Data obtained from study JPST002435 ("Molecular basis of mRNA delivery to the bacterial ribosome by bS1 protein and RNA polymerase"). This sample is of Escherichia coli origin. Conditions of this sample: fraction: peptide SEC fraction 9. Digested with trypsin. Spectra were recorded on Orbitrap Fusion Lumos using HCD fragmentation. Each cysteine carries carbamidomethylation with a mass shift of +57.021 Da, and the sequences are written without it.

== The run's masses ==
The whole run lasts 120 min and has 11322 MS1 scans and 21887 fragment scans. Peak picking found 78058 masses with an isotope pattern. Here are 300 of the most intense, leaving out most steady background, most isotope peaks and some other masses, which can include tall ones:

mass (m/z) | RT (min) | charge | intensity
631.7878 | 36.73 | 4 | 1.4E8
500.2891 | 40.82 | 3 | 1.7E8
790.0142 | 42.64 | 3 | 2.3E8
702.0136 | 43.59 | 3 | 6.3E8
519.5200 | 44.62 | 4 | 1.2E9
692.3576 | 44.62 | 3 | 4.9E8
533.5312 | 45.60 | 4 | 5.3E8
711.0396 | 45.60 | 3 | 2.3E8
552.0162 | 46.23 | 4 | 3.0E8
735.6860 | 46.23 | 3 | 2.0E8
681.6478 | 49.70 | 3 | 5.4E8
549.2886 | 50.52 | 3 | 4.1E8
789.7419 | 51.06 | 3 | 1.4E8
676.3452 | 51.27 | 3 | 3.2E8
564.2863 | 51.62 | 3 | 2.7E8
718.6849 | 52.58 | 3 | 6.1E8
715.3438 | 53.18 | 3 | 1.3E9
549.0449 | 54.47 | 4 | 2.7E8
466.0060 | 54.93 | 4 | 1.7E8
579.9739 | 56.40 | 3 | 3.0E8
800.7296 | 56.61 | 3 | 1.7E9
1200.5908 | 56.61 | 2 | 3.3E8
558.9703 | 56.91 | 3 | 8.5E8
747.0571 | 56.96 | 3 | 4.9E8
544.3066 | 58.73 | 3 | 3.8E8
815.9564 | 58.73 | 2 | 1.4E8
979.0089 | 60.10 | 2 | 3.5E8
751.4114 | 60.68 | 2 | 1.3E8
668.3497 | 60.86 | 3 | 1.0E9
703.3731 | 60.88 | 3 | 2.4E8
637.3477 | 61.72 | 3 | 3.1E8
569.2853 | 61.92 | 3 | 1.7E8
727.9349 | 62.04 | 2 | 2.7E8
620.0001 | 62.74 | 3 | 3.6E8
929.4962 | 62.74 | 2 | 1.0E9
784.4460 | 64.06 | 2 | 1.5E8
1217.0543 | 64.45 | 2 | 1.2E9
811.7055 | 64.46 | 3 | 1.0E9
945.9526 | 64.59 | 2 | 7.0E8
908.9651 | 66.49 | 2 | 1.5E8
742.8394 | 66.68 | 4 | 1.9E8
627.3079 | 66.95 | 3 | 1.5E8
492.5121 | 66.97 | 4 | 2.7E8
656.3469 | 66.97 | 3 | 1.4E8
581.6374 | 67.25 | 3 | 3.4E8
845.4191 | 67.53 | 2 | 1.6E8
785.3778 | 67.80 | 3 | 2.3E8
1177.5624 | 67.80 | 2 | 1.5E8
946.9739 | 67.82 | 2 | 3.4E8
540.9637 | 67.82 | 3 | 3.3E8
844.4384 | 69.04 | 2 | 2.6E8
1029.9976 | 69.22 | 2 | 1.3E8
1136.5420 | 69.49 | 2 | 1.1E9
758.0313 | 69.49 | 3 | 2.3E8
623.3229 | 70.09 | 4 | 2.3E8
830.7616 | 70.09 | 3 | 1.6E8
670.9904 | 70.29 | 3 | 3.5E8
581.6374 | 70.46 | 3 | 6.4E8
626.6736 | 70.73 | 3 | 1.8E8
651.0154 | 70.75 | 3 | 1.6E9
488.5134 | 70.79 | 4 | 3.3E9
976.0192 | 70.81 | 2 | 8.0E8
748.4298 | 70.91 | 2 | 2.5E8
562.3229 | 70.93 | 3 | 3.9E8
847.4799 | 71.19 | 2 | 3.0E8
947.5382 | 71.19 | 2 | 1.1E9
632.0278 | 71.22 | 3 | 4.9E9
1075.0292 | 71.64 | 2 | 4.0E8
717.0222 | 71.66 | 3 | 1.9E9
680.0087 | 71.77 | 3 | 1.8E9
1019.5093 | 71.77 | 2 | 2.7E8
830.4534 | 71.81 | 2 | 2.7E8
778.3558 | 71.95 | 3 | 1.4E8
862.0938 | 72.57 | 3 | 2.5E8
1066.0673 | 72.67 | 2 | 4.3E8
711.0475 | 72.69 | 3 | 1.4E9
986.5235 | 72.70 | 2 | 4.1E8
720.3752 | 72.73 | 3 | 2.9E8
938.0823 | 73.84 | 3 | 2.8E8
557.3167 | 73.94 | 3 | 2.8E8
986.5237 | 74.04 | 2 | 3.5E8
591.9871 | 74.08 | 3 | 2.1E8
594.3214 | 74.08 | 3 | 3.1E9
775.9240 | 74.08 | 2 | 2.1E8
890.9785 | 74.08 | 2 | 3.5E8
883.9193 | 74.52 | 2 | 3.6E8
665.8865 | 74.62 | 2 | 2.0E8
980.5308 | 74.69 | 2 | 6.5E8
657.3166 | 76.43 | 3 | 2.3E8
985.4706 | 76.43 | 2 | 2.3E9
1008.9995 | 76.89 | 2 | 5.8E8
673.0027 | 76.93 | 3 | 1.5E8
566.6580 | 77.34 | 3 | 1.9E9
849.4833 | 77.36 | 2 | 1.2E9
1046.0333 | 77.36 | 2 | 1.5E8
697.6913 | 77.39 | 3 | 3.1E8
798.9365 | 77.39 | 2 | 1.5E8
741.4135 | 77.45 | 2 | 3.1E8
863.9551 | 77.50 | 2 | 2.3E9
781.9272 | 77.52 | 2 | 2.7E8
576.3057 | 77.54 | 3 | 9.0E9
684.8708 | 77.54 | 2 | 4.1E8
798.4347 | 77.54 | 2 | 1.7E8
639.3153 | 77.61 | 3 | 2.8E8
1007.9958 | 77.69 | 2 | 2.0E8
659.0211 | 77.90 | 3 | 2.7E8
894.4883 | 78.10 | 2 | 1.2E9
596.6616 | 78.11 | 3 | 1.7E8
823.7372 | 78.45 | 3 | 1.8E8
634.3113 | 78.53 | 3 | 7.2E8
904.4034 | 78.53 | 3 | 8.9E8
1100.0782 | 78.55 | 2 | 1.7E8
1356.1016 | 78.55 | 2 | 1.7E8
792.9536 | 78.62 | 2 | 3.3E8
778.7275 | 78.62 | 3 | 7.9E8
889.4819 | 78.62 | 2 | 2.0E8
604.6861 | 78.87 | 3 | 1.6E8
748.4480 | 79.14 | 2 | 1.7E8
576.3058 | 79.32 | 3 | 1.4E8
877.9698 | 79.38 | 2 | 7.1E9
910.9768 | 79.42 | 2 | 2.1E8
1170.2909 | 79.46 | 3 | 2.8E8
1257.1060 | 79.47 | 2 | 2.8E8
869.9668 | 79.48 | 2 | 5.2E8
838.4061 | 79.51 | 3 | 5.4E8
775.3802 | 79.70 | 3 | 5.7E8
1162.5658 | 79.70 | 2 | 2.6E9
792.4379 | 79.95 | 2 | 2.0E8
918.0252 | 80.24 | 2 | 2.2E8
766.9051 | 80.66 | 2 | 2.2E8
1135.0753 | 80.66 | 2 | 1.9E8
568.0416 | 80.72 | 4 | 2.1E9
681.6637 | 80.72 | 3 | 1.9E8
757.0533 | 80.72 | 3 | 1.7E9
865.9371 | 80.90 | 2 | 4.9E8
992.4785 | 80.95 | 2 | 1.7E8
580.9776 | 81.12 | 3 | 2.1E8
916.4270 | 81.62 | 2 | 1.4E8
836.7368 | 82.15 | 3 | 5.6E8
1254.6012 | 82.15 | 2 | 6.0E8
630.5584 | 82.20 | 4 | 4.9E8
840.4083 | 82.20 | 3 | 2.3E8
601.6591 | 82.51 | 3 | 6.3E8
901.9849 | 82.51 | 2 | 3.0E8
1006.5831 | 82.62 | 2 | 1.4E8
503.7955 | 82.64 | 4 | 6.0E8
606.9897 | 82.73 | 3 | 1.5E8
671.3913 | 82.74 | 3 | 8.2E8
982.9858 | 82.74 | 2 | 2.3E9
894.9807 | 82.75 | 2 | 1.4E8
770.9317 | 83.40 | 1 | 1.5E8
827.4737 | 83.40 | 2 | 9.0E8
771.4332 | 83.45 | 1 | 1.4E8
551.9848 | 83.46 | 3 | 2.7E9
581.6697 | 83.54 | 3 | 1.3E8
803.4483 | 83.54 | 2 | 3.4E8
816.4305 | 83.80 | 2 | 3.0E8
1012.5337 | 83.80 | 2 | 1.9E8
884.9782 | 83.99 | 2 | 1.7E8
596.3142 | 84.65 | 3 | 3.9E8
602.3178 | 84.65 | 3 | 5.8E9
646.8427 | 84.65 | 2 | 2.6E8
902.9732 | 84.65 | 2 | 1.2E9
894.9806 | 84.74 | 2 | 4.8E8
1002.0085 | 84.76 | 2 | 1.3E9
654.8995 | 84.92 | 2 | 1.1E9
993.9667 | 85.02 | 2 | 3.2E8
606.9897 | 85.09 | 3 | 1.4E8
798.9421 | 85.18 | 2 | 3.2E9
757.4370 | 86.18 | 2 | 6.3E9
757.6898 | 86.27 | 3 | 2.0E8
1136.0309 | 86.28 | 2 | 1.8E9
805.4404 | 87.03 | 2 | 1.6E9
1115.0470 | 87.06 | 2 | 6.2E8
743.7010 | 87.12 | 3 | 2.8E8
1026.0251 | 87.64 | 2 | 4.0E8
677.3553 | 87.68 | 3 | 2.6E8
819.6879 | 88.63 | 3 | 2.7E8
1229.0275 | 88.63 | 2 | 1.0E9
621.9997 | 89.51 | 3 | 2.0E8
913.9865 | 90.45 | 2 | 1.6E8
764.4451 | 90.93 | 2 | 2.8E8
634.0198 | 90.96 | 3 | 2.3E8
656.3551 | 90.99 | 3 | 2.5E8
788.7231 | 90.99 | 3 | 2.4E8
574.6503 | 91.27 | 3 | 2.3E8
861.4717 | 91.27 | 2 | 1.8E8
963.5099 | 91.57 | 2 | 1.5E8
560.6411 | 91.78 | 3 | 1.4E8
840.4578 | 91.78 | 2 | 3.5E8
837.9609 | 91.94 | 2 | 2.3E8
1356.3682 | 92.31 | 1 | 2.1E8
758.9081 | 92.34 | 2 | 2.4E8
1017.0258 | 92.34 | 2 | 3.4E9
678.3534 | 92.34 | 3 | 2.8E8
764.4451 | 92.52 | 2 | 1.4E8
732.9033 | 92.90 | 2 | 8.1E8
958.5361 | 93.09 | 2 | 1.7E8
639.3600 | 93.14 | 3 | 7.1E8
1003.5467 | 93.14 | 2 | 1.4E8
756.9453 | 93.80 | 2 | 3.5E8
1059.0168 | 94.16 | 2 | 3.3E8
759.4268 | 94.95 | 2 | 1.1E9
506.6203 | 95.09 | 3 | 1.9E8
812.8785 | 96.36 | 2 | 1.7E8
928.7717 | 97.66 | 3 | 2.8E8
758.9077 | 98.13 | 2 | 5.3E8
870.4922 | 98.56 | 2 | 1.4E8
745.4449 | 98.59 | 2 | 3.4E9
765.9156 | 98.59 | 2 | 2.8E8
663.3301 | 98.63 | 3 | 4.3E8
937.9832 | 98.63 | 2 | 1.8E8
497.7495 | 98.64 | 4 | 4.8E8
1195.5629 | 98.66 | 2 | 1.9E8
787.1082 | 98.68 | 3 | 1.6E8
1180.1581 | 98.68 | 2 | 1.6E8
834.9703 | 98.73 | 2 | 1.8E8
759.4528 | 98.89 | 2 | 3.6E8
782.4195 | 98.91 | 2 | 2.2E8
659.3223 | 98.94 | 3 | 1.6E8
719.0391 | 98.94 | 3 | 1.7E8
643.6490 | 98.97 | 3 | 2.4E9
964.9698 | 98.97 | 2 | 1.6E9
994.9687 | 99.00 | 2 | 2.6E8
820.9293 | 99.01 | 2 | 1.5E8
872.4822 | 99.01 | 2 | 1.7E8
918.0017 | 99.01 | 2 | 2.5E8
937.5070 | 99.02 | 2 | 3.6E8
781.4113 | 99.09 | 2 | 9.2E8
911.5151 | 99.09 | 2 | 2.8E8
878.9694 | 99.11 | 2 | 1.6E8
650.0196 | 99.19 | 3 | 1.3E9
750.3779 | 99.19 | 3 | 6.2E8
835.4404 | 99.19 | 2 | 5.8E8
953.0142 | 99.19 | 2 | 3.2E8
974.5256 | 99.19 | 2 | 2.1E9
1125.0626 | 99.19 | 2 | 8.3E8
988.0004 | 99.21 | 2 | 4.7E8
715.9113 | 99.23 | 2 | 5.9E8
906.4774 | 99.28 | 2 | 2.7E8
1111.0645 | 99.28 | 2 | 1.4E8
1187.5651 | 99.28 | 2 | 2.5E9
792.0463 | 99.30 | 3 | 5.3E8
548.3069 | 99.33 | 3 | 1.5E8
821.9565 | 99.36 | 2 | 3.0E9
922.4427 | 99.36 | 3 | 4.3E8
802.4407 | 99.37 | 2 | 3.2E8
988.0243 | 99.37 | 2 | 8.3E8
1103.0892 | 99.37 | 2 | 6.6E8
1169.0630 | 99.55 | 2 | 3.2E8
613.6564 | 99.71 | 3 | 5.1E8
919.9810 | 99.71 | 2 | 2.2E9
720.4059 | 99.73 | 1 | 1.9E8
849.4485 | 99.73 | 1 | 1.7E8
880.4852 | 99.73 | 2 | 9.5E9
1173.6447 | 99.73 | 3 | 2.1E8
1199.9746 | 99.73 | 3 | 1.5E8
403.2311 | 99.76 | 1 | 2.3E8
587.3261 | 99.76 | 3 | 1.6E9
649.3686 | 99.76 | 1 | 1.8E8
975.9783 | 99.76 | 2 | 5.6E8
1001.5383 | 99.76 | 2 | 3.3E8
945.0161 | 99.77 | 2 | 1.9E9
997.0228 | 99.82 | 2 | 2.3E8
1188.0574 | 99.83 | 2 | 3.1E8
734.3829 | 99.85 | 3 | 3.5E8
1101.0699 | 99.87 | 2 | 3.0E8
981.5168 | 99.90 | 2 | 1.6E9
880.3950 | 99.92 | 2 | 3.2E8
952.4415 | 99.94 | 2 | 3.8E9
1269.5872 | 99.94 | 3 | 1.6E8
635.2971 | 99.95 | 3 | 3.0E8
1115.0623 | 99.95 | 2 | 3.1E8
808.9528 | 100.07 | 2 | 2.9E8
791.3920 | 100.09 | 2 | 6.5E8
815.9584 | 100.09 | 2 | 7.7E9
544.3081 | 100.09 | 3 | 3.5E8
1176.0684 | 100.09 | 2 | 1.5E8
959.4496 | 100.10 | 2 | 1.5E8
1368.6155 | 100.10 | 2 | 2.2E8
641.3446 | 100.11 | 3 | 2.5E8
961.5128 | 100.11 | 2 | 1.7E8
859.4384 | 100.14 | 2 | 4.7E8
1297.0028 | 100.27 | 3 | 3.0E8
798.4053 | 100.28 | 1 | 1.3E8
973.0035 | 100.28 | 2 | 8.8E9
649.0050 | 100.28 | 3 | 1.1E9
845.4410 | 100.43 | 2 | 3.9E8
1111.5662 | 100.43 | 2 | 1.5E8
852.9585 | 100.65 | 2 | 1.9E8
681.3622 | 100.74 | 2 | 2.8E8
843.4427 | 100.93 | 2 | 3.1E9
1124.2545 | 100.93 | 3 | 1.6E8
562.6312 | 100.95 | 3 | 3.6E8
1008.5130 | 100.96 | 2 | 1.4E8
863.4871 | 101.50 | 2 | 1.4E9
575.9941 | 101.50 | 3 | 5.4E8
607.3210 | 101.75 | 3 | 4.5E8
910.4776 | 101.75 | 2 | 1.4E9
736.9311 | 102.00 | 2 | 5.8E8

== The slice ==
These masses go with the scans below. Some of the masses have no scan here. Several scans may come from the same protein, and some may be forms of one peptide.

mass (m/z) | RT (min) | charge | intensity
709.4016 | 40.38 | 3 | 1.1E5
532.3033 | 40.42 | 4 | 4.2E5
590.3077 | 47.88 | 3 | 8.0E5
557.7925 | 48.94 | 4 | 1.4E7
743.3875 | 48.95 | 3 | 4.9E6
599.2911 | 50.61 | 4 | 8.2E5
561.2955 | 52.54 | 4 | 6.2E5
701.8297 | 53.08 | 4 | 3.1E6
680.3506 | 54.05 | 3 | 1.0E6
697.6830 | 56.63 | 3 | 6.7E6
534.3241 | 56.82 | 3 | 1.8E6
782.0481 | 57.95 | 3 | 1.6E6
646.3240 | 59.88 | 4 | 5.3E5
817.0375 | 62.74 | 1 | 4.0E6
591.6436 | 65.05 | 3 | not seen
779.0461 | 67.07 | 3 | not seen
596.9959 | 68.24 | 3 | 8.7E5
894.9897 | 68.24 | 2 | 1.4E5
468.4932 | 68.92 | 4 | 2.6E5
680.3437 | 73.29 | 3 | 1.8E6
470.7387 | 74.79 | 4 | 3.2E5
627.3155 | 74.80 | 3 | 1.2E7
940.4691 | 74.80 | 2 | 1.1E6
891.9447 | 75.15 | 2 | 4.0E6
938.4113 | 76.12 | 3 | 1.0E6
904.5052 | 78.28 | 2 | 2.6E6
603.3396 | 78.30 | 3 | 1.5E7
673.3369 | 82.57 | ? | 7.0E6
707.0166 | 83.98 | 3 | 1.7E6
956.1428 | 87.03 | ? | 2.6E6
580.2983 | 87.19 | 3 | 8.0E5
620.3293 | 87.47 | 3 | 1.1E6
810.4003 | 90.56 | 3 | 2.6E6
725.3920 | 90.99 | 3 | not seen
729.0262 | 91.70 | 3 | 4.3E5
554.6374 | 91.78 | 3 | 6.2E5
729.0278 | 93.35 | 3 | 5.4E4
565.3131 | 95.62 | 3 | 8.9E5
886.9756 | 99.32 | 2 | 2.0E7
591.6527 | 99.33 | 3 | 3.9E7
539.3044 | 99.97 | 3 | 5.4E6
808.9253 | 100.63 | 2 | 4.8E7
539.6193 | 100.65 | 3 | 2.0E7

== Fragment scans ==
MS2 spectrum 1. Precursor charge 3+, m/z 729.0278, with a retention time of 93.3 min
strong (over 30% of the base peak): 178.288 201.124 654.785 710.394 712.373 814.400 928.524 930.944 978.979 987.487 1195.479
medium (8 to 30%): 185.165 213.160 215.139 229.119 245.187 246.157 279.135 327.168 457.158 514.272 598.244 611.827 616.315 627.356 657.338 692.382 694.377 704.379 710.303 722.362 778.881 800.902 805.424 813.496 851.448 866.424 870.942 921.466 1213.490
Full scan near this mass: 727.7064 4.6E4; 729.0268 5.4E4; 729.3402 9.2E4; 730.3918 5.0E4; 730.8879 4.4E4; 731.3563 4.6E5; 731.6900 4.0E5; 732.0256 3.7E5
Ranking: none found

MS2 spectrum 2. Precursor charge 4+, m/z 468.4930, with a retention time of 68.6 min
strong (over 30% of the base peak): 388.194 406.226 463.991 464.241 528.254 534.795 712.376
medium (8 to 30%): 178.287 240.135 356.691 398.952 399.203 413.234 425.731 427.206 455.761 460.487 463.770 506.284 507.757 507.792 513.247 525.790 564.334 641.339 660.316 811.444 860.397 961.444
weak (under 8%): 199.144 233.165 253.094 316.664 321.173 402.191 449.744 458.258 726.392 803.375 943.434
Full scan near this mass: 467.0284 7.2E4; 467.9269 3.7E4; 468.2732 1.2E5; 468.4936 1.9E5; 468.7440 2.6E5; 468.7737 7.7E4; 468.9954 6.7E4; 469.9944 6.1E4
Ranking:
1) FLHDFE(me)GTVVAITHDR [high, 90%]
Protein: Energy-dependent translational throttle protein EttA (ettA, P0A9W4)
What each peak is: 464.24 -> parent-NH3(4+), 463.99 -> parent-H2O(4+), 406.23 -> y7(2+), 712.38 -> y6, 528.25 -> y4, 534.80 -> y10(2+), 641.34 -> y5, 356.69 -> y6(2+), 455.76 -> y8(2+), 660.32 -> b5, 513.25 -> b4, 427.21 -> y3, 811.44 -> y7, 525.79 -> y10-H2O(2+), 860.40 -> b7, 506.28 -> y9(2+), 961.44 -> b8, 943.43 -> b8-H2O, 321.17 -> y5(2+), 199.14 -> int(VV), 253.09 -> int(HD), 233.17 -> a2, 803.38 -> b6, 402.19 -> b6(2+)

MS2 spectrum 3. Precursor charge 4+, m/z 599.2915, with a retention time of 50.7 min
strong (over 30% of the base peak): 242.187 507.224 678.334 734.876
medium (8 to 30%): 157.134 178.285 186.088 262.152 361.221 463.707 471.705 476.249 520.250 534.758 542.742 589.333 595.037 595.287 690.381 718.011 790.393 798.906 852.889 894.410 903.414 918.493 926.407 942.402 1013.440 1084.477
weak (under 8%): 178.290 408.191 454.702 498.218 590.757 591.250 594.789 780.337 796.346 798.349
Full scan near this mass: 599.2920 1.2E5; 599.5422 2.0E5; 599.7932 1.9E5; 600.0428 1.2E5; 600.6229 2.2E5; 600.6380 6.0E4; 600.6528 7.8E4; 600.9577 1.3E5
Ranking:
1) LEEHGMTQLGENHDITLDVSR [very high, 99%]
Protein: NADPH-dependent aldehyde reductase YqhD (yqhD, Q46856)
What each peak is: 678.33 -> y12(2+), 734.88 -> y13(2+), 595.29 -> parent-NH3(4+)+i, 476.25 -> y4, 926.41 -> b8, 595.04 -> parent-NH3(4+), 690.38 -> y6, 903.41 -> b16(2+), 463.71 -> b8(2+), 361.22 -> y3, 589.33 -> y5, 790.39 -> y14-NH3(2+), 798.91 -> y14(2+), 520.25 -> b9(2+), 718.01 -> y19(3+), 852.89 -> b15(2+), 894.41 -> b16-H2O(2+), 918.49 -> y8, 262.15 -> y2, 796.35 -> b14(2+), 594.79 -> parent-H2O(4+), 798.35 -> b7, 780.34 -> b7-H2O, 454.70 -> b8-H2O(2+)

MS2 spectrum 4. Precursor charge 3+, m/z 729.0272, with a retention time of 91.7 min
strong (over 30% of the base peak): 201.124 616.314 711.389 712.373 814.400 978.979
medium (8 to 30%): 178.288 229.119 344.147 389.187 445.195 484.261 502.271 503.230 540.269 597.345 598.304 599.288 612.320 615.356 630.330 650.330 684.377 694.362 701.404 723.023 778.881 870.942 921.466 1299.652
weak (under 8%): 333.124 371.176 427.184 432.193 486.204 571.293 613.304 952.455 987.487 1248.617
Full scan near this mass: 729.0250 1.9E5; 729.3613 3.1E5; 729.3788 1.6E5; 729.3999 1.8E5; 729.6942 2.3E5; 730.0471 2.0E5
Ranking:
1) DLDTIANE(me)PLHYDWEALR [low, 40%]
Protein: Ribonucleoside-diphosphate reductase 1 subunit alpha (nrdA, P00452), if the peptide is right
What each peak is: 814.40 -> y13(2+), 978.98 -> y16(2+), 201.12 -> a2, 921.47 -> y15(2+), 870.94 -> y14(2+), 778.88 -> y12(2+), 229.12 -> b2, 445.20 -> b4, 650.33 -> y10(2+), 723.02 -> parent-H2O(3+), 1299.65 -> y10, 344.15 -> b3, 540.27 -> b5-H2O, 427.18 -> b4-H2O, 952.46 -> y7

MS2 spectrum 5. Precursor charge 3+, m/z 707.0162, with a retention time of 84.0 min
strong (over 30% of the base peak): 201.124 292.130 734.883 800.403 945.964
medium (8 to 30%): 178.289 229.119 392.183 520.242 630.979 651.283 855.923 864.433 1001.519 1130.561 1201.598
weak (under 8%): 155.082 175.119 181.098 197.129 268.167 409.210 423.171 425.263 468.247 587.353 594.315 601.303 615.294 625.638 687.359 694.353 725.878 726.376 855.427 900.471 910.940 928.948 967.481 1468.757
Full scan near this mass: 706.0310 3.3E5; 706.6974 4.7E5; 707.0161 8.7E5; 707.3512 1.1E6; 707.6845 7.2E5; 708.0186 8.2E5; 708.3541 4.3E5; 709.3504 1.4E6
Ranking:
1) DIYQMPGIAETVNFDHIR [very high, 99%]
Protein: Glutathionyl-hydroquinone reductase YqjG (yqjG, P42620)
What each peak is: 734.88 -> y13(2+), 800.40 -> y14(2+), 201.12 -> a2, 945.96 -> y16(2+), 292.13 -> int(YQ), 630.98 -> y16(3+), 864.43 -> y15(2+), 229.12 -> b2, 1201.60 -> y10, 520.24 -> b4, 392.18 -> b3, 855.92 -> y15-NH3(2+), 1001.52 -> y8, 651.28 -> b5, 1130.56 -> y9, 1468.76 -> y13, 855.43 -> y15-H2O(2+), 726.38 -> y13-NH3(2+), 268.17 -> int(PGI), 900.47 -> y7, 425.26 -> y3, 423.17 -> int(YQM), 687.36 -> y5, 468.25 -> int(PGIAE), 155.08 -> int(PG), 601.30 -> y10(2+), 175.12 -> y1, 725.88 -> y13-H2O(2+)

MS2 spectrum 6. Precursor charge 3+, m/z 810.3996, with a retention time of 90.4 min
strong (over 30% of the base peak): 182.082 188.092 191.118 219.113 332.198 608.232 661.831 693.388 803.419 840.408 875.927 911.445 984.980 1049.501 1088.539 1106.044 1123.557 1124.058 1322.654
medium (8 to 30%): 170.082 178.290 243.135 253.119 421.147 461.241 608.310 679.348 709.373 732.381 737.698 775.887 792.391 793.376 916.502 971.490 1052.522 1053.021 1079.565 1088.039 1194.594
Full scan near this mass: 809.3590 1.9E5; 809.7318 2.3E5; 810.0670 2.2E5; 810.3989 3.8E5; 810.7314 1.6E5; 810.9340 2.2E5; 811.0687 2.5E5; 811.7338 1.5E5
Ranking:
1) AFLEFAAEDLGADYIATGHYVR [very high, 99%]
Protein: tRNA-specific 2-thiouridylase MnmA (mnmA, Q8X735)
What each peak is: 984.98 -> y18(2+), 875.93 -> y16(2+), 911.45 -> y17(2+), 1049.50 -> y19(2+), 219.11 -> b2, 840.41 -> y15(2+), 803.42 -> y7, 191.12 -> a2, 332.20 -> b3, 1106.04 -> y20(2+), 1322.65 -> y12, 661.83 -> y12(2+), 461.24 -> b4, 775.89 -> y14(2+), 679.35 -> b6, 1194.59 -> y10, 709.37 -> y13-H2O(2+), 737.70 -> y20(3+), 243.14 -> int(LE), 1079.57 -> y9, 732.38 -> y6, 608.31 -> b5, 916.50 -> y8

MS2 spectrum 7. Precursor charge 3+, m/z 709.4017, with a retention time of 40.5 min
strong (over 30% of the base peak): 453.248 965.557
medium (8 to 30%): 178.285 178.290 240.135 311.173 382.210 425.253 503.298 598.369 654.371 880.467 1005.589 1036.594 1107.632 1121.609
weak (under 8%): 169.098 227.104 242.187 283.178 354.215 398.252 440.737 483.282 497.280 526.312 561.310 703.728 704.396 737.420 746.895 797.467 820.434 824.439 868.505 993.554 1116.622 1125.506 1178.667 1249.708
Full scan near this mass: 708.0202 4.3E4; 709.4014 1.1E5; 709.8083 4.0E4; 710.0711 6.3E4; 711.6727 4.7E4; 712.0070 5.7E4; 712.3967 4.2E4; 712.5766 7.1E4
Ranking:
1) RQLQQPEIQPNAAHLALAK [high, 90%]
Protein: NAD-dependent protein deacylase (cobB, Q8X8E0)
What each peak is: 965.56 -> a8, 453.25 -> int(IQPN), 1005.59 -> y10, 654.37 -> b5, 880.47 -> b7, 503.30 -> y10(2+), 1121.61 -> b9, 993.55 -> b8, 703.73 -> parent-NH3(3+), 497.28 -> b8(2+), 440.74 -> b7(2+), 526.31 -> b4, 398.25 -> b3, 1116.62 -> y11-NH3, 561.31 -> b9(2+)

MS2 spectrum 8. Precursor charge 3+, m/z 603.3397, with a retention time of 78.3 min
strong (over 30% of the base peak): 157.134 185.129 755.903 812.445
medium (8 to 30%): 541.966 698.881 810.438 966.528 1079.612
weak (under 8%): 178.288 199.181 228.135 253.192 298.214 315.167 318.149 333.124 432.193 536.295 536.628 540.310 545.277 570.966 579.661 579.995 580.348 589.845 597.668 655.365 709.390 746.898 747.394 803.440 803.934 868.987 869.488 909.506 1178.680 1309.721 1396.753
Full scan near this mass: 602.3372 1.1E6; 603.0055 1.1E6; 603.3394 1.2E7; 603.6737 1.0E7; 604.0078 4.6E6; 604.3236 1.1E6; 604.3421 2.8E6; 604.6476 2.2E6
Ranking:
1) ALLNSMVIGVTEGFTKK [very high, 99%]
Protein: Large ribosomal subunit protein uL6 (rplF, P0AG57)
What each peak is: 812.45 -> y15(2+), 755.90 -> y14(2+), 157.13 -> a2, 185.13 -> b2, 966.53 -> y9, 1079.61 -> y10, 698.88 -> y13(2+), 810.44 -> y7, 541.97 -> y15(3+), 803.93 -> y15-NH3(2+), 1178.68 -> y11, 655.37 -> y12(2+), 298.21 -> b3, 432.19 -> int(NSMV), 580.00 -> y16(3+)+i, 589.85 -> y11(2+), 228.14 -> int(LN), 333.12 -> int(NSM), 540.31 -> y10(2+), 580.35 -> y5, 579.66 -> y16(3+), 597.67 -> parent-NH3(3+), 909.51 -> y8, 747.39 -> y14-NH3(2+), 869.49 -> y16(2+)+i, 709.39 -> y6, 803.44 -> y15-H2O(2+), 318.15 -> int(SMV), 868.99 -> y16(2+), 315.17 -> int(LNS), 746.90 -> y14-H2O(2+), 1396.75 -> y13, 1309.72 -> y12

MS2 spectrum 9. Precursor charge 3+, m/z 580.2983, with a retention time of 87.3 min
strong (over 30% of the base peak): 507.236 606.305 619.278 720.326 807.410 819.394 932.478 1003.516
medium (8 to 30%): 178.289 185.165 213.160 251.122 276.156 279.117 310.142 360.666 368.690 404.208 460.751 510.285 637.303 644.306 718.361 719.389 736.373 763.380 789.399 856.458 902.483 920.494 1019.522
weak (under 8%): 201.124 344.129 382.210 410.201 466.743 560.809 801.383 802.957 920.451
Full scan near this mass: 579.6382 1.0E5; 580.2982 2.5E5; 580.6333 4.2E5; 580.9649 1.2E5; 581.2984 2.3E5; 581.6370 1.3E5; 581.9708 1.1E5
Ranking:
1) MFTGSIVAIVTPMDEK [very high, 99%]
Protein: 4-hydroxy-tetrahydrodipicolinate synthase (dapA, P63944)
What each peak is: 720.33 -> y6, 819.39 -> y7, 619.28 -> y5, 807.41 -> b8, 1003.52 -> y9, 932.48 -> y8, 789.40 -> b8-H2O, 251.12 -> a2, 185.17 -> int(IV-CO), 736.37 -> b7, 920.49 -> b9, 637.30 -> b6, 213.16 -> int(IV), 310.14 -> y5(2+), 279.12 -> b2, 718.36 -> b7-H2O, 902.48 -> b9-H2O, 360.67 -> y6(2+), 276.16 -> y2, 466.74 -> y8(2+), 410.20 -> y7(2+), 344.13 -> int(PMD), 201.12 -> int(SI), 801.38 -> y7-H2O

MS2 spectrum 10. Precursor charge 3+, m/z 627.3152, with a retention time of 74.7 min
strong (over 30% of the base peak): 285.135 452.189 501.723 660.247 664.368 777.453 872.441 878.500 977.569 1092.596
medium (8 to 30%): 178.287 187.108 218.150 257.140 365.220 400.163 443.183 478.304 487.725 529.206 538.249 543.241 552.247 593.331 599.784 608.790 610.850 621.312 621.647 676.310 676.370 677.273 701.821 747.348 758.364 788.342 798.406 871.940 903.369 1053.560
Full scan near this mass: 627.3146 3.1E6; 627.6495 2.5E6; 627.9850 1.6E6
Ranking:
1) HFDEMKDVTIADLFAK [very high, 99%]
Protein: Glucose-6-phosphate isomerase (pgi, P0A6T2)
What each peak is: 878.50 -> y8, 664.37 -> y6, 452.19 -> b7(2+), 777.45 -> y7, 501.72 -> b8(2+), 660.25 -> b5, 1092.60 -> y10, 872.44 -> y15(2+)+i, 285.14 -> b2, 977.57 -> y9, 621.65 -> parent-H2O(3+)+i, 529.21 -> b4, 871.94 -> y15(2+), 478.30 -> y4, 701.82 -> b12(2+), 798.41 -> y14(2+), 621.31 -> parent-H2O(3+), 552.25 -> b9(2+), 593.33 -> y5, 257.14 -> a2, 218.15 -> y2, 788.34 -> b6, 543.24 -> b9-H2O(2+), 676.37 -> y12(2+), 365.22 -> y3, 443.18 -> b7-H2O(2+), 599.78 -> b10-H2O(2+), 608.79 -> b10(2+), 903.37 -> b7, 610.85 -> y11(2+), 400.16 -> b3, 758.36 -> b13(2+)

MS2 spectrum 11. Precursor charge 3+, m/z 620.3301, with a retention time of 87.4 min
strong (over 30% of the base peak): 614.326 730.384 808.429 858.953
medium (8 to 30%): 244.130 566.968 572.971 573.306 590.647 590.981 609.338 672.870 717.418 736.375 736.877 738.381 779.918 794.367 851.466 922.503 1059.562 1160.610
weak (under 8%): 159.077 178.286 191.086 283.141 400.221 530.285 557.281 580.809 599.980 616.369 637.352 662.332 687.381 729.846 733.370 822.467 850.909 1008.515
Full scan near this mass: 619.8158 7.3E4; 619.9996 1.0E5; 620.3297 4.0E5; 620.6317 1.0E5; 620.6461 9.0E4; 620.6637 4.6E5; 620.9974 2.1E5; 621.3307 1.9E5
Ranking:
1) AATGVDALTHAIEGYITR [very high, 99%]
Protein: Lactaldehyde reductase (fucO, P0A9S2)
What each peak is: 614.33 -> parent-H2O(3+), 858.95 -> y16(2+), 808.43 -> y15(2+), 730.38 -> y13(2+), 738.38 -> y6, 573.31 -> y16(3+)+i, 779.92 -> y14(2+), 572.97 -> y16(3+), 609.34 -> y5, 922.50 -> y8, 672.87 -> y12(2+), 851.47 -> y7, 1059.56 -> y9, 1160.61 -> y10, 244.13 -> b3, 530.29 -> y9(2+), 580.81 -> y10(2+), 283.14 -> b4-H2O, 637.35 -> y11(2+), 1008.52 -> b11, 159.08 -> int(TG), 400.22 -> b5

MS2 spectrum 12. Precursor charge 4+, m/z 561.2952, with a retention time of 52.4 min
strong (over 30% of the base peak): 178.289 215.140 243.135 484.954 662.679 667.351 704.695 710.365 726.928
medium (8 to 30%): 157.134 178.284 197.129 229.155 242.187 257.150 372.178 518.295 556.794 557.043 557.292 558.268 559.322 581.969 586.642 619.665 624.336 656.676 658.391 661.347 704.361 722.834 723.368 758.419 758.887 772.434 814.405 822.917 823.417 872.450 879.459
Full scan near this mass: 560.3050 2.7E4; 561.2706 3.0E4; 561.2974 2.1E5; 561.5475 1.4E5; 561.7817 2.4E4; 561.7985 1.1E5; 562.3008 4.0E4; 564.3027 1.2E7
Ranking:
1) LEEIIQAHDGHNLNVQLE(me)R [moderate, 80%]
Protein: Energy-dependent translational throttle protein EttA (ettA, P0A9W4), if the peptide is right
What each peak is: 667.35 -> y17(3+), 215.14 -> a2, 243.14 -> b2, 710.37 -> y18(3+), 229.16 -> int(LE(me)-CO), 557.04 -> parent-NH3(4+), 257.15 -> int(LE(me)), 758.89 -> y13(2+), 879.46 -> y15(2+), 772.43 -> y6, 586.64 -> y15(3+), 557.29 -> parent-NH3(4+)+i, 624.34 -> y16(3+), 556.79 -> parent-H2O(4+), 823.42 -> y14(2+)+i, 372.18 -> b3, 559.32 -> y4, 723.37 -> y12(2+), 822.92 -> y14(2+), 814.41 -> y14-NH3(2+), 658.39 -> y5

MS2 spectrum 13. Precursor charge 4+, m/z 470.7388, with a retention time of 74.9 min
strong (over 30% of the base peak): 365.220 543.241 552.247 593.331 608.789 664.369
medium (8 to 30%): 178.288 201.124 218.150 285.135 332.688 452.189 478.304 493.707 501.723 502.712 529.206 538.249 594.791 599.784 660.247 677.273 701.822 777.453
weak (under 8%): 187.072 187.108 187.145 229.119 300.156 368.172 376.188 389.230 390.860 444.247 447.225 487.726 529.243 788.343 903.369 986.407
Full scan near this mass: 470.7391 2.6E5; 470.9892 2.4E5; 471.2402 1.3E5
The same neutral mass as scan 10, at another charge and at about the same time. Shared peaks include that scan's b10(2+), b12(2+), y2, y3, y4, y5, y6 and y7.
Ranking:
1) HFDEMKDVTIADLFAK [very high, 99%]
Protein: Glucose-6-phosphate isomerase (pgi, P0A6T2)
What each peak is: 664.37 -> y6, 593.33 -> y5, 552.25 -> b9(2+), 543.24 -> b9-H2O(2+), 608.79 -> b10(2+), 365.22 -> y3, 478.30 -> y4, 501.72 -> b8(2+), 701.82 -> b12(2+), 218.15 -> y2, 452.19 -> b7(2+), 660.25 -> b5, 599.78 -> b10-H2O(2+), 332.69 -> y6(2+), 529.21 -> b4, 777.45 -> y7, 285.14 -> b2, 201.12 -> y2-NH3, 187.07 -> int(AD), 444.25 -> int(KDVT), 903.37 -> b7, 389.23 -> y7(2+), 300.16 -> int(IAD), 788.34 -> b6, 376.19 -> int(DLF), 447.23 -> int(ADLF), 229.12 -> int(DL)

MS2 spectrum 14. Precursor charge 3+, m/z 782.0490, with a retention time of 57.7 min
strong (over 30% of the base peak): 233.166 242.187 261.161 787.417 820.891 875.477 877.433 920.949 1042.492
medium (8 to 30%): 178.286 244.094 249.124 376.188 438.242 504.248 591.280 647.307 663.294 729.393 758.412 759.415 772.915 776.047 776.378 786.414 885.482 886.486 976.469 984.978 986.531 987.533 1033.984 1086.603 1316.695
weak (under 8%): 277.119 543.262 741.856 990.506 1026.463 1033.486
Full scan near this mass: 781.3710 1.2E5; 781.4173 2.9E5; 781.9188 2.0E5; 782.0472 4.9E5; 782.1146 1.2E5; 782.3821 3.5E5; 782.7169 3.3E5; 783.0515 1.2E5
Ranking:
1) FIDQSISANTNYDPSRFPSGK [high, 90%]
Protein: Ribonucleoside-diphosphate reductase 1 subunit alpha (nrdA, P00452)
What each peak is: 1042.49 -> y19(2+), 233.17 -> a2, 820.89 -> y15(2+), 920.95 -> y17(2+), 875.48 -> y8, 877.43 -> y16(2+), 261.16 -> b2, 776.38 -> parent-NH3(3+), 984.98 -> y18(2+), 376.19 -> b3, 1033.98 -> y19-NH3(2+), 776.05 -> parent-H2O(3+), 438.24 -> y8(2+), 591.28 -> b5, 504.25 -> b4, 976.47 -> b9, 244.09 -> int(DQ), 990.51 -> y9, 741.86 -> y13(2+), 1033.49 -> y19-H2O(2+)

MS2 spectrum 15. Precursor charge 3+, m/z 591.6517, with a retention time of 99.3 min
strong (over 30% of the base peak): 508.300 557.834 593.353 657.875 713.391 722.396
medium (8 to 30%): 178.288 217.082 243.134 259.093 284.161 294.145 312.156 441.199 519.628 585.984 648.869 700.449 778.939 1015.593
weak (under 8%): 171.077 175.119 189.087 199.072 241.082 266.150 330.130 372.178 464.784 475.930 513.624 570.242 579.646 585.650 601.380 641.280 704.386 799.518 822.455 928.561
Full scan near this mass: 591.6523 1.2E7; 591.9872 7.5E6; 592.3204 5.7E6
Ranking:
1) ESIEEAVSEVVNALKR [very high, 99%]
Protein: Energy-dependent translational throttle protein EttA (ettA, P0A9W4)
What each peak is: 722.40 -> y13(2+), 657.88 -> y12(2+), 593.35 -> y11(2+), 508.30 -> y9(2+), 557.83 -> y10(2+), 713.39 -> y13-H2O(2+), 778.94 -> y14(2+), 312.16 -> b3-H2O, 1015.59 -> y9, 519.63 -> y14(3+), 441.20 -> b4-H2O, 648.87 -> y12-H2O(2+), 700.45 -> y6, 259.09 -> int(EE), 243.13 -> int(IE), 585.98 -> parent-NH3(3+), 217.08 -> b2, 822.46 -> y15(2+), 570.24 -> b5-H2O, 601.38 -> y5, 585.65 -> parent-H2O(3+), 199.07 -> b2-H2O, 464.78 -> y8(2+), 641.28 -> b6-H2O, 799.52 -> y7, 330.13 -> int(EEA), 189.09 -> a2, 928.56 -> y8, 175.12 -> y1, 241.08 -> int(EE-H2O), 372.18 -> int(IEE)

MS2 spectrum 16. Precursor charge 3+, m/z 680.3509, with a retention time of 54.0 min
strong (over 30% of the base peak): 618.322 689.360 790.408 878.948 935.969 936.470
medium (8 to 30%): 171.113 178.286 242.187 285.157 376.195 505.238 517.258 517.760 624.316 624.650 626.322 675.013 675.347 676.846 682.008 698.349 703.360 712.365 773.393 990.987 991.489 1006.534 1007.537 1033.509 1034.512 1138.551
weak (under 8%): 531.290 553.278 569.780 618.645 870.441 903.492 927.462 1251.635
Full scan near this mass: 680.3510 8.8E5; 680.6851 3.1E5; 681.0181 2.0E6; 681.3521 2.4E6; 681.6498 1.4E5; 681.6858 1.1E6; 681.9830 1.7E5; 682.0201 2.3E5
Ranking:
1) SANGELHLIAPYNQADAVR [high, 90%]
Protein: tRNA (adenine(37)-N6)-methyltransferase (trmO, P28634)
What each peak is: 1007.54 -> b10+i, 1006.53 -> b10, 517.26 -> y9(2+), 773.39 -> y7, 1034.51 -> y9+i, 1033.51 -> y9, 531.29 -> y5

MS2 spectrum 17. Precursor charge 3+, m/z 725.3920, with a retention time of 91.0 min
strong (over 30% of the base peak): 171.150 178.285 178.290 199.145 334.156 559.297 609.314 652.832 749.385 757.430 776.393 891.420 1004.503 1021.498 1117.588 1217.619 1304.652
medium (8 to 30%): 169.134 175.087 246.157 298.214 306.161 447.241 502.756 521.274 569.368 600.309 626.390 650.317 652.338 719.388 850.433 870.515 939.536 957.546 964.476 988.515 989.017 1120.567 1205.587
Ranking:
1) VVVTGLGMLSPVGNTVESTWK [very high, 99%]
Protein: 3-oxoacyl-[acyl-carrier-protein] synthase 2 (fabF, P0AAI7)
What each peak is: 609.31 -> y11(2+), 1217.62 -> y11, 1021.50 -> y9, 199.15 -> b2, 171.15 -> a2, 652.83 -> y12(2+), 757.43 -> b8, 749.39 -> y6, 1304.65 -> y12, 957.55 -> b10, 650.32 -> y5, 989.02 -> y19(2+)+i, 939.54 -> b10-H2O, 569.37 -> b6, 850.43 -> y7, 870.52 -> b9, 964.48 -> y8, 1120.57 -> y10, 988.52 -> y19(2+), 298.21 -> b3, 719.39 -> parent-H2O(3+), 521.27 -> y4, 626.39 -> b7, 600.31 -> y11-H2O(2+)

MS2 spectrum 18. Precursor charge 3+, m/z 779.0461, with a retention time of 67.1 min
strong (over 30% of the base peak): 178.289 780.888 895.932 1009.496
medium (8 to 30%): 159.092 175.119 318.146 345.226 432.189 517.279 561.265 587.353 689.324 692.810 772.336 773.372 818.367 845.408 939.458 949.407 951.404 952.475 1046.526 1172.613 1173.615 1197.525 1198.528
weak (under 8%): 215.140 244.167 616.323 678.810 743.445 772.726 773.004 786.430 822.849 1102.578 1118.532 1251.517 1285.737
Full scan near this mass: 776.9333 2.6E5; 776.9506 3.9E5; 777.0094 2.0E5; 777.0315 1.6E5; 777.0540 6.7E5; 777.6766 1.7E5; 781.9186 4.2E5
Ranking:
1) VW(diox)NITEGSDDERIDAAIAATR [low, 40%]
Protein: NADPH-dependent aldehyde reductase YqhD (yqhD, Q46856), if the peptide is right
What each peak is: 895.93 -> y17(2+), 1009.50 -> y19(2+), 780.89 -> y15(2+), 845.41 -> y16(2+), 159.09 -> imm W, 952.48 -> y18(2+), 175.12 -> y1, 432.19 -> b3, 318.15 -> b2, 773.37 -> parent-NH3(3+), 1118.53 -> y20(2+), 215.14 -> int(IT)

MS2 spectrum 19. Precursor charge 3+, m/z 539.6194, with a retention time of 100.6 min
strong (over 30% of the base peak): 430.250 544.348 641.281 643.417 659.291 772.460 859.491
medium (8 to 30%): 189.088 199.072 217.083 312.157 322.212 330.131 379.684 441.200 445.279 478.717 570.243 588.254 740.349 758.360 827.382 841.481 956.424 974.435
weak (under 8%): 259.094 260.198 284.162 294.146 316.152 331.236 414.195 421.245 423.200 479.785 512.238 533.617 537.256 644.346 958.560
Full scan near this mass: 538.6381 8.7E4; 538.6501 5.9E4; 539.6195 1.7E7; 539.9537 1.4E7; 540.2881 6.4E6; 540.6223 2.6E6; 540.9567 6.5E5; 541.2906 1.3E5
Relative to scan 15, the neutral mass is about 156.10 Da lighter. The peaks in common include that scan's b2. Shifted by that mass: that scan's y5 to 445.28 (y4 here), y6 to 544.35 (y5 here), y7 to 643.42 (y6 here), y8 to 772.46 (y7 here), y9 to 859.49 (y8 here).
Ranking:
1) ESIEEAVSEVVNALK [very high, 99%]
Protein: Energy-dependent translational throttle protein EttA (ettA, P0A9W4)
What each peak is: 859.49 -> y8, 544.35 -> y5, 643.42 -> y6, 659.29 -> b6, 430.25 -> y8(2+), 772.46 -> y7, 641.28 -> b6-H2O, 445.28 -> y4, 217.08 -> b2, 758.36 -> b7, 740.35 -> b7-H2O, 570.24 -> b5-H2O, 441.20 -> b4-H2O, 199.07 -> b2-H2O, 330.13 -> int(EEA), 189.09 -> a2, 974.44 -> b9, 956.42 -> b9-H2O, 312.16 -> b3-H2O, 322.21 -> y6(2+), 827.38 -> b8-H2O, 841.48 -> y8-H2O, 588.25 -> b5, 259.09 -> int(EE), 331.24 -> y3, 421.25 -> y8-H2O(2+), 533.62 -> parent-H2O(3+), 260.20 -> y2, 316.15 -> int(VSE), 479.79 -> y9(2+), 644.35 -> y12(2+), 958.56 -> y9

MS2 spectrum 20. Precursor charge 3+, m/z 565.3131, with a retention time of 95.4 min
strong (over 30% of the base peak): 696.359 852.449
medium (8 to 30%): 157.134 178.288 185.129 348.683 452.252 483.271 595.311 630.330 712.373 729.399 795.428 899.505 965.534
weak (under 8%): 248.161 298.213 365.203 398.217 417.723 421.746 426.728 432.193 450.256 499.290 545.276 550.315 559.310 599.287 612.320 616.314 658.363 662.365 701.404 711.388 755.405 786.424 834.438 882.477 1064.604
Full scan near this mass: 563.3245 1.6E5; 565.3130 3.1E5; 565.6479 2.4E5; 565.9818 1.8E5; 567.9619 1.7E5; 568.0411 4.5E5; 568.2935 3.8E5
Against scan 8, the neutral mass is about 114.08 Da lighter. Shared peaks include that scan's b2 and b3. Moved by the same mass: that scan's y6 to 595.31 (y5 here), y7 to 696.36 (y6 here), y8 to 795.43 (y7 here), y9 to 852.45 (y8 here), y10 to 965.53 (y9 here).
Ranking:
1) ALLNSMVIGVTE(me)GFTK [high, 90%]
Protein: Large ribosomal subunit protein uL6 (rplF, P0AG57)
What each peak is: 852.45 -> y8, 696.36 -> y6, 965.53 -> y9, 729.40 -> b7, 452.25 -> y4, 595.31 -> y5, 483.27 -> y9(2+), 157.13 -> a2, 795.43 -> y7, 712.37 -> b7-NH3, 185.13 -> b2, 630.33 -> b6, 899.51 -> b9, 348.68 -> y6(2+), 711.39 -> b7-H2O, 398.22 -> y7(2+), 1064.60 -> y10, 612.32 -> b6-H2O, 417.72 -> y8-H2O(2+), 248.16 -> y2, 426.73 -> y8(2+), 755.41 -> y14(2+), 559.31 -> parent-H2O(3+), 834.44 -> y8-H2O, 432.19 -> int(NSMV), 499.29 -> b5, 882.48 -> b9-NH3, 701.40 -> a7, 298.21 -> b3

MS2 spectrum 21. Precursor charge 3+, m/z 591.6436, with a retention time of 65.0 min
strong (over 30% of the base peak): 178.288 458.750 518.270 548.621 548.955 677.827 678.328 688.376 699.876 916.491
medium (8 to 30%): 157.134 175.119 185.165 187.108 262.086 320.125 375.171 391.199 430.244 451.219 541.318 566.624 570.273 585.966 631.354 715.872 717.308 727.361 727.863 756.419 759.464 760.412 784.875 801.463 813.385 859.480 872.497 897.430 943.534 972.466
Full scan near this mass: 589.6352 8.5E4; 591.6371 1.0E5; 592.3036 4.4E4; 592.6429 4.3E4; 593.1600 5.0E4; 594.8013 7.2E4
Ranking:
1) ADISSDQIAAIGITNQR [very high, 99%]
Protein: Glycerol kinase (glpK, P0A6F4)
What each peak is: 688.38 -> y6, 518.27 -> y4, 585.97 -> parent-NH3(3+), 972.47 -> b10, 175.12 -> y1, 631.35 -> y5, 801.46 -> y7, 872.50 -> y8, 943.53 -> y9, 717.31 -> b7

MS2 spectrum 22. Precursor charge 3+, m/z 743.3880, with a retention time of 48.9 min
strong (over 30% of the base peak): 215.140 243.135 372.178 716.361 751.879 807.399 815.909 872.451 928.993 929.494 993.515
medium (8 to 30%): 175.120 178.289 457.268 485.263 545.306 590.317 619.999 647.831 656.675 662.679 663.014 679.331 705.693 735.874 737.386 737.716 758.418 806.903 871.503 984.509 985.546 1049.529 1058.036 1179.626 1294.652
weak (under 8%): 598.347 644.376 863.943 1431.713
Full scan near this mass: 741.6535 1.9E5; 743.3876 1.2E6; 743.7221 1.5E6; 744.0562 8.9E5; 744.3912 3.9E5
Ranking:
1) LEEIIQAHDGHNLNVQLER [very high, 99%]
Protein: Energy-dependent translational throttle protein EttA (ettA, P0A9W4)
What each peak is: 872.45 -> y15(2+), 993.52 -> y17(2+), 243.14 -> b2, 372.18 -> b3, 215.14 -> a2, 929.49 -> y16(2+)+i, 815.91 -> y14(2+), 751.88 -> y13(2+), 928.99 -> y16(2+), 807.40 -> y14-NH3(2+), 716.36 -> y12(2+), 485.26 -> b4, 663.01 -> y17(3+)+i, 758.42 -> y6, 1058.04 -> y18(2+), 737.72 -> parent-NH3(3+), 984.51 -> y17-H2O(2+), 806.90 -> y14-H2O(2+), 662.68 -> y17(3+), 1179.63 -> y10, 871.50 -> y7, 985.55 -> y8, 457.27 -> a4, 1049.53 -> b9, 590.32 -> y10(2+), 737.39 -> parent-H2O(3+), 1294.65 -> y11, 545.31 -> y4, 735.87 -> b13(2+), 647.83 -> y11(2+), 175.12 -> y1, 705.69 -> y18(3+), 679.33 -> b12(2+), 644.38 -> y5, 598.35 -> b5, 1431.71 -> y12, 863.94 -> y15-NH3(2+)

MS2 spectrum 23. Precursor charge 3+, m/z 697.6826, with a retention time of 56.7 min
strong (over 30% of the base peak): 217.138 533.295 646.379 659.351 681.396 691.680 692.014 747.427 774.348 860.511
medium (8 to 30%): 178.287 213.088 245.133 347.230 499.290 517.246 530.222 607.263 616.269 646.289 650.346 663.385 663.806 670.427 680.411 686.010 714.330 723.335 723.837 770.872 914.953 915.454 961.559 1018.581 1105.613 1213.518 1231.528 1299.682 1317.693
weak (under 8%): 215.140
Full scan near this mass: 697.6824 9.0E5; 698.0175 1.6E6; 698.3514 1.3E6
Ranking:
1) MISGQEQPDSGTITLGETVK [very high, 99%]
Protein: Energy-dependent translational throttle protein EttA (ettA, P0A9W4)
What each peak is: 747.43 -> y7, 692.01 -> parent-NH3(3+), 533.30 -> y5, 774.35 -> b7, 659.35 -> y13(2+), 691.68 -> parent-H2O(3+), 217.14 -> a2, 860.51 -> y8, 646.38 -> y6, 1317.69 -> y13, 1213.52 -> b12-H2O, 245.13 -> b2, 1299.68 -> y13-H2O, 1231.53 -> b12, 650.35 -> y13-H2O(2+), 915.45 -> y18-H2O(2+)+i, 1105.61 -> y11, 1018.58 -> y10, 213.09 -> int(PD), 646.29 -> b6, 914.95 -> y18-H2O(2+), 517.25 -> b5, 961.56 -> y9, 347.23 -> y3, 215.14 -> int(TI)

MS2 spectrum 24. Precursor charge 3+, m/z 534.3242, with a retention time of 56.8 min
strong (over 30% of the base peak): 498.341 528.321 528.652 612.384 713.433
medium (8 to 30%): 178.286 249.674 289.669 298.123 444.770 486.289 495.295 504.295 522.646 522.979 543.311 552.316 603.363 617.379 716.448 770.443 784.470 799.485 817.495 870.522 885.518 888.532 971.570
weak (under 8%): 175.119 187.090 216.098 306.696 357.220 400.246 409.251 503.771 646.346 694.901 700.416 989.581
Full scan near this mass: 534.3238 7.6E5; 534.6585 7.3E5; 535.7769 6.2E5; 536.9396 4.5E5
Ranking:
1) VPVHAVLTATNPLIR [very high, 99%]
Protein: UPF0759 protein YecE (yecE, Q8XCI6)
What each peak is: 498.34 -> y4, 528.65 -> parent-NH3(3+), 528.32 -> parent-H2O(3+), 612.38 -> y5, 713.43 -> y6, 249.67 -> y4(2+), 784.47 -> y7, 716.45 -> b7, 603.36 -> b6, 486.29 -> b5-H2O, 888.53 -> b9, 885.52 -> y8, 543.31 -> b11-H2O(2+), 552.32 -> b11(2+), 817.50 -> b8, 799.49 -> b8-H2O, 495.30 -> b10(2+), 617.38 -> int(PVHAVL), 870.52 -> b9-H2O, 971.57 -> b10-H2O, 444.77 -> b9(2+), 504.30 -> b5, 409.25 -> b8(2+), 400.25 -> b8-H2O(2+), 175.12 -> y1, 357.22 -> y6(2+), 216.10 -> int(TN), 306.70 -> y5(2+), 989.58 -> b10

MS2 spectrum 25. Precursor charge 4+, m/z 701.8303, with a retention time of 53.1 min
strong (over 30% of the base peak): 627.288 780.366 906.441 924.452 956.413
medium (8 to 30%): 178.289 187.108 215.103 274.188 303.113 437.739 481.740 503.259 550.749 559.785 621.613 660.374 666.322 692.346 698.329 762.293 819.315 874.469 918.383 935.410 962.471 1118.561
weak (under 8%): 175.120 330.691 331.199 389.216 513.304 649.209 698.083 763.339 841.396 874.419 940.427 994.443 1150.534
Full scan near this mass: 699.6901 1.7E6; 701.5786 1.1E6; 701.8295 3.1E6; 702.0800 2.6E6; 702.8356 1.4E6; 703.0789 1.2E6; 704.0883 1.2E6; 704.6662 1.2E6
Ranking: no peptide assigned

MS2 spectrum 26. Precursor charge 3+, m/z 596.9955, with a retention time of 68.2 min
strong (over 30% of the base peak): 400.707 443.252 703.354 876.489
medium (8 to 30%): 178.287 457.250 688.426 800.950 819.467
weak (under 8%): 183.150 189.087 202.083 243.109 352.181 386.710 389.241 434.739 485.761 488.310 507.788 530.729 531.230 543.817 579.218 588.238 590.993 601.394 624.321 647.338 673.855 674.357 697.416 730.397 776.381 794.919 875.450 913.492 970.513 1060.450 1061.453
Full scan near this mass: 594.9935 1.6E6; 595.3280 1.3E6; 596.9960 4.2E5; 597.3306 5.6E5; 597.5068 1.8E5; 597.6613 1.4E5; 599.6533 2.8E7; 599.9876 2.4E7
Ranking:
1) STFRPNPIGMSLVELK [very high, 99%]
Protein: tRNA (adenine(37)-N6)-methyltransferase (trmO, P28634)
What each peak is: 876.49 -> y8, 703.35 -> b6, 400.71 -> b7(2+), 800.95 -> y14(2+), 688.43 -> y6, 457.25 -> b8(2+), 819.47 -> y7, 970.51 -> b9, 485.76 -> b9(2+), 352.18 -> b6(2+), 488.31 -> y4, 543.82 -> y10(2+), 590.99 -> parent-H2O(3+), 189.09 -> b2, 601.39 -> y5, 913.49 -> b8, 389.24 -> y3

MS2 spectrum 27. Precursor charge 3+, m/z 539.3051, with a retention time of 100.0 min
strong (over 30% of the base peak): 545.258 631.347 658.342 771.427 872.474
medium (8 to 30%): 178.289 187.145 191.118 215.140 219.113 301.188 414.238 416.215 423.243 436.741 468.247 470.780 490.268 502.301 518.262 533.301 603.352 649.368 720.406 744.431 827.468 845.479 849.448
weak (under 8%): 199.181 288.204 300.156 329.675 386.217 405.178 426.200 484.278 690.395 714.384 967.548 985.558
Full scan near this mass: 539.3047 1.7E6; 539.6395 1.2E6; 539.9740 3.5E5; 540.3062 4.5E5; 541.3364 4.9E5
Ranking:
1) FAEGILLTLIEDGPK [very high, 99%]
Protein: NADPH-dependent aldehyde reductase YqhD (yqhD, Q46856)
What each peak is: 658.34 -> y6, 872.47 -> y8, 771.43 -> y7, 545.26 -> y5, 631.35 -> b6, 533.30 -> parent-H2O(3+), 187.15 -> int(LT-CO), 827.47 -> b8-H2O, 301.19 -> y3, 518.26 -> b5, 191.12 -> a2, 219.11 -> b2, 215.14 -> int(LT), 436.74 -> y8(2+), 744.43 -> b7, 416.22 -> y4, 845.48 -> b8, 603.35 -> a6, 490.27 -> a5, 690.40 -> y13-H2O(2+), 985.56 -> y9, 386.22 -> y7(2+), 967.55 -> y9-H2O, 329.68 -> y6(2+), 300.16 -> int(EGI), 484.28 -> y9-H2O(2+), 405.18 -> b4

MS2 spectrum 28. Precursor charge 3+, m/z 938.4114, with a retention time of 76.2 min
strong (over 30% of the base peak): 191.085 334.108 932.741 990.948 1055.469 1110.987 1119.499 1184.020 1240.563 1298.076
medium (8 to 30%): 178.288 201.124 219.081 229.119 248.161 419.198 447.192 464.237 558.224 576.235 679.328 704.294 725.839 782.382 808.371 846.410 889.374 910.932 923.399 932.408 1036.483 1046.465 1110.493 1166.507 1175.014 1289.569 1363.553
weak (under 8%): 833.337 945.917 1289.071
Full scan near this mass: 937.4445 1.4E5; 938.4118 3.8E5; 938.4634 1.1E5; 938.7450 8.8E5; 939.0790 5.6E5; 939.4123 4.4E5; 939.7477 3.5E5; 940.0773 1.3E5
Ranking: no reliable match

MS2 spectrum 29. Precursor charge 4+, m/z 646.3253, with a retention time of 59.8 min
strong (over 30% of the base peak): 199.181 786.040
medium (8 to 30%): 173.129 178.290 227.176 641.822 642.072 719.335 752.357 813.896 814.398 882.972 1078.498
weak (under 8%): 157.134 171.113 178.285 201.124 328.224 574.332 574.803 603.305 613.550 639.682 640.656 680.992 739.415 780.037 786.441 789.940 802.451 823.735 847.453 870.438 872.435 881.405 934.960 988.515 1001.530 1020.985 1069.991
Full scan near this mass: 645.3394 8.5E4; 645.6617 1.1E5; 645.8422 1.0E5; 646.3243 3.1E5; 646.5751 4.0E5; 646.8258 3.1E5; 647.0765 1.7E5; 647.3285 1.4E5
Ranking:
1) IITVDGDEIGEHQGLMYHTLGQR [high, 90%]
Protein: tRNA-specific 2-thiouridylase MnmA (mnmA, Q8X735)
What each peak is: 786.04 -> y21(3+), 199.18 -> a2, 1078.50 -> y19(2+), 719.34 -> y19(3+), 227.18 -> b2, 642.07 -> parent-NH3(4+), 641.82 -> parent-H2O(4+), 173.13 -> int(TV-CO), 752.36 -> y20(3+), 814.40 -> y14(2+)+i, 813.90 -> y14(2+), 680.99 -> y18(3+), 1020.99 -> y18(2+), 201.12 -> int(TV), 823.74 -> y22(3+), 171.11 -> int(IG), 870.44 -> y15(2+), 328.22 -> b3, 1069.99 -> y19-NH3(2+), 934.96 -> y16(2+), 574.33 -> y5

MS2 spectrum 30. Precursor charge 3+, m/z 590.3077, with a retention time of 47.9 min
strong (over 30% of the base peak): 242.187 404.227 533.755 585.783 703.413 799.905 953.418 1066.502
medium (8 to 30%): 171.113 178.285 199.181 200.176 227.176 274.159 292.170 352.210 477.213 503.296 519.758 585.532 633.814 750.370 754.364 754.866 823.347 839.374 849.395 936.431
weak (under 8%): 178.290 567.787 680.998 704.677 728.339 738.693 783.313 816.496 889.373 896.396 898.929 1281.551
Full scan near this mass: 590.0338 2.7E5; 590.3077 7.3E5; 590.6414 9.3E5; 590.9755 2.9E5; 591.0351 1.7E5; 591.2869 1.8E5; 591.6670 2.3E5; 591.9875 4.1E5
Ranking:
1) AVVMDHDANIISVSQR(me) [low, 40%]
Protein: Glycerol kinase (glpK, P0A6F4), if the peptide is right
What each peak is: 1066.50 -> b10, 953.42 -> b9, 242.19 -> a3, 703.41 -> y6, 533.76 -> b10(2+), 799.91 -> y14(2+), 404.23 -> y3, 503.30 -> y4, 477.21 -> b9(2+), 352.21 -> y6(2+), 171.11 -> b2, 750.37 -> y13(2+), 839.37 -> b8, 199.18 -> int(II-CO), 633.81 -> b12(2+), 227.18 -> int(II), 816.50 -> y7

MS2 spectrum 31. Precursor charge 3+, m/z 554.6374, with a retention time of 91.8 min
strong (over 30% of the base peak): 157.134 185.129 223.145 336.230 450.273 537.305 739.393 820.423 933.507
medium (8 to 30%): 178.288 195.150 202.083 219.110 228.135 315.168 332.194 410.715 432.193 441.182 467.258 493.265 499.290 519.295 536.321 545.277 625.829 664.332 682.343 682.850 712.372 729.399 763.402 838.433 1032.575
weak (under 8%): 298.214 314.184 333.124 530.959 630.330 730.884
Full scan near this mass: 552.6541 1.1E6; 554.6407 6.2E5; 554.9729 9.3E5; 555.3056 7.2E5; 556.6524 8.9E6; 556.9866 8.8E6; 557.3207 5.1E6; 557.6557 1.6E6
Ranking: no reliable match

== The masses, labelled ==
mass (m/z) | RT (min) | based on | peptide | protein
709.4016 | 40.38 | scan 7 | RQLQQPEIQPNAAHLALAK | cobB
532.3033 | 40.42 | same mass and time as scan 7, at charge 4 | RQLQQPEIQPNAAHLALAK | cobB
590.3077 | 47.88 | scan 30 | AVVMDHDANIISVSQR(me) (only a guess) | glpK, if the peptide is right
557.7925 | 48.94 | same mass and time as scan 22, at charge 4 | LEEIIQAHDGHNLNVQLER | ettA
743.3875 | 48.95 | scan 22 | LEEIIQAHDGHNLNVQLER | ettA
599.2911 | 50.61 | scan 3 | LEEHGMTQLGENHDITLDVSR | yqhD
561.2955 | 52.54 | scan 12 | LEEIIQAHDGHNLNVQLE(me)R (uncertain) | ettA, if the peptide is right
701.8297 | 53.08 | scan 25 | unknown | -
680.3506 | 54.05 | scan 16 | SANGELHLIAPYNQADAVR | trmO
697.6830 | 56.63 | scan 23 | MISGQEQPDSGTITLGETVK | ettA
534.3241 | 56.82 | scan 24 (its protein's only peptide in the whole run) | VPVHAVLTATNPLIR | yecE (rests on one peptide)
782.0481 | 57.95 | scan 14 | FIDQSISANTNYDPSRFPSGK | nrdA
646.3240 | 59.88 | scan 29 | IITVDGDEIGEHQGLMYHTLGQR | mnmA
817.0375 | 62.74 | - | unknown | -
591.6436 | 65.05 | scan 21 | ADISSDQIAAIGITNQR | glpK
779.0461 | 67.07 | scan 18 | VW(diox)NITEGSDDERIDAAIAATR (only a guess) | yqhD, if the peptide is right
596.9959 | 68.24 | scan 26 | STFRPNPIGMSLVELK | trmO
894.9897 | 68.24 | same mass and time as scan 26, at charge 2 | STFRPNPIGMSLVELK | trmO
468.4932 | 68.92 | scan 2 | FLHDFE(me)GTVVAITHDR | ettA
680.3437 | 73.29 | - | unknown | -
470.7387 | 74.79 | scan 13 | HFDEMKDVTIADLFAK | pgi
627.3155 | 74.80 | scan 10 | HFDEMKDVTIADLFAK | pgi
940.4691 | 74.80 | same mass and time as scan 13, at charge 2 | HFDEMKDVTIADLFAK | pgi
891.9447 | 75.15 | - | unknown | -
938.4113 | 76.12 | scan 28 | unknown | -
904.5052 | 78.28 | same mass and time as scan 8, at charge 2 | ALLNSMVIGVTEGFTKK | rplF
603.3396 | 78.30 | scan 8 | ALLNSMVIGVTEGFTKK | rplF
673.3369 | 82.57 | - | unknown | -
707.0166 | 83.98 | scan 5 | DIYQMPGIAETVNFDHIR | yqjG
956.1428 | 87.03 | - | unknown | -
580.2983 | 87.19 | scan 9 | MFTGSIVAIVTPMDEK | dapA
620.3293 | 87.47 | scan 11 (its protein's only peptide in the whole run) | AATGVDALTHAIEGYITR | fucO (rests on one peptide)
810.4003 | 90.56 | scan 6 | AFLEFAAEDLGADYIATGHYVR | mnmA
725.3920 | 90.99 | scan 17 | VVVTGLGMLSPVGNTVESTWK | fabF
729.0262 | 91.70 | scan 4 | DLDTIANE(me)PLHYDWEALR (only a guess) | nrdA, if the peptide is right
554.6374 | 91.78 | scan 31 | unknown | -
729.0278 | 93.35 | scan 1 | unknown | -
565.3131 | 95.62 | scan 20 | ALLNSMVIGVTE(me)GFTK | rplF
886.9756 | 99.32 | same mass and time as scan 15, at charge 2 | ESIEEAVSEVVNALKR | ettA
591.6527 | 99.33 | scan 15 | ESIEEAVSEVVNALKR | ettA
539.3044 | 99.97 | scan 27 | FAEGILLTLIEDGPK | yqhD
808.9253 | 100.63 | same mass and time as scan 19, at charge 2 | ESIEEAVSEVVNALK | ettA
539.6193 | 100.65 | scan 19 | ESIEEAVSEVVNALK | ettA

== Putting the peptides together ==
- Scans 2, 15, 19, 22 and 23: 5 peptides of Energy-dependent translational throttle protein EttA (ettA, P0A9W4). These scans cover residues 88-103, 128-146, 204-219 and 368-387 of its 555 residues. Scan 12 may belong here too.
- Scans 3 and 27: 2 peptides of NADPH-dependent aldehyde reductase YqhD (yqhD, Q46856). These scans cover residues 216-230 and 360-380 of its 387 residues. Scan 18 may belong here too.
- Scans 6 and 29: 2 peptides of tRNA-specific 2-thiouridylase MnmA (mnmA, Q8X735). These scans cover residues 110-131 and 221-243 of its 368 residues.
- Scans 8 and 20: 2 peptides of Large ribosomal subunit protein uL6 (rplF, P0AG57). These scans cover residues 70-86 of its 177 residues.
- Scans 16 and 26: 2 peptides of tRNA (adenine(37)-N6)-methyltransferase (trmO, P28634). These scans cover residues 31-49 and 93-108 of its 235 residues.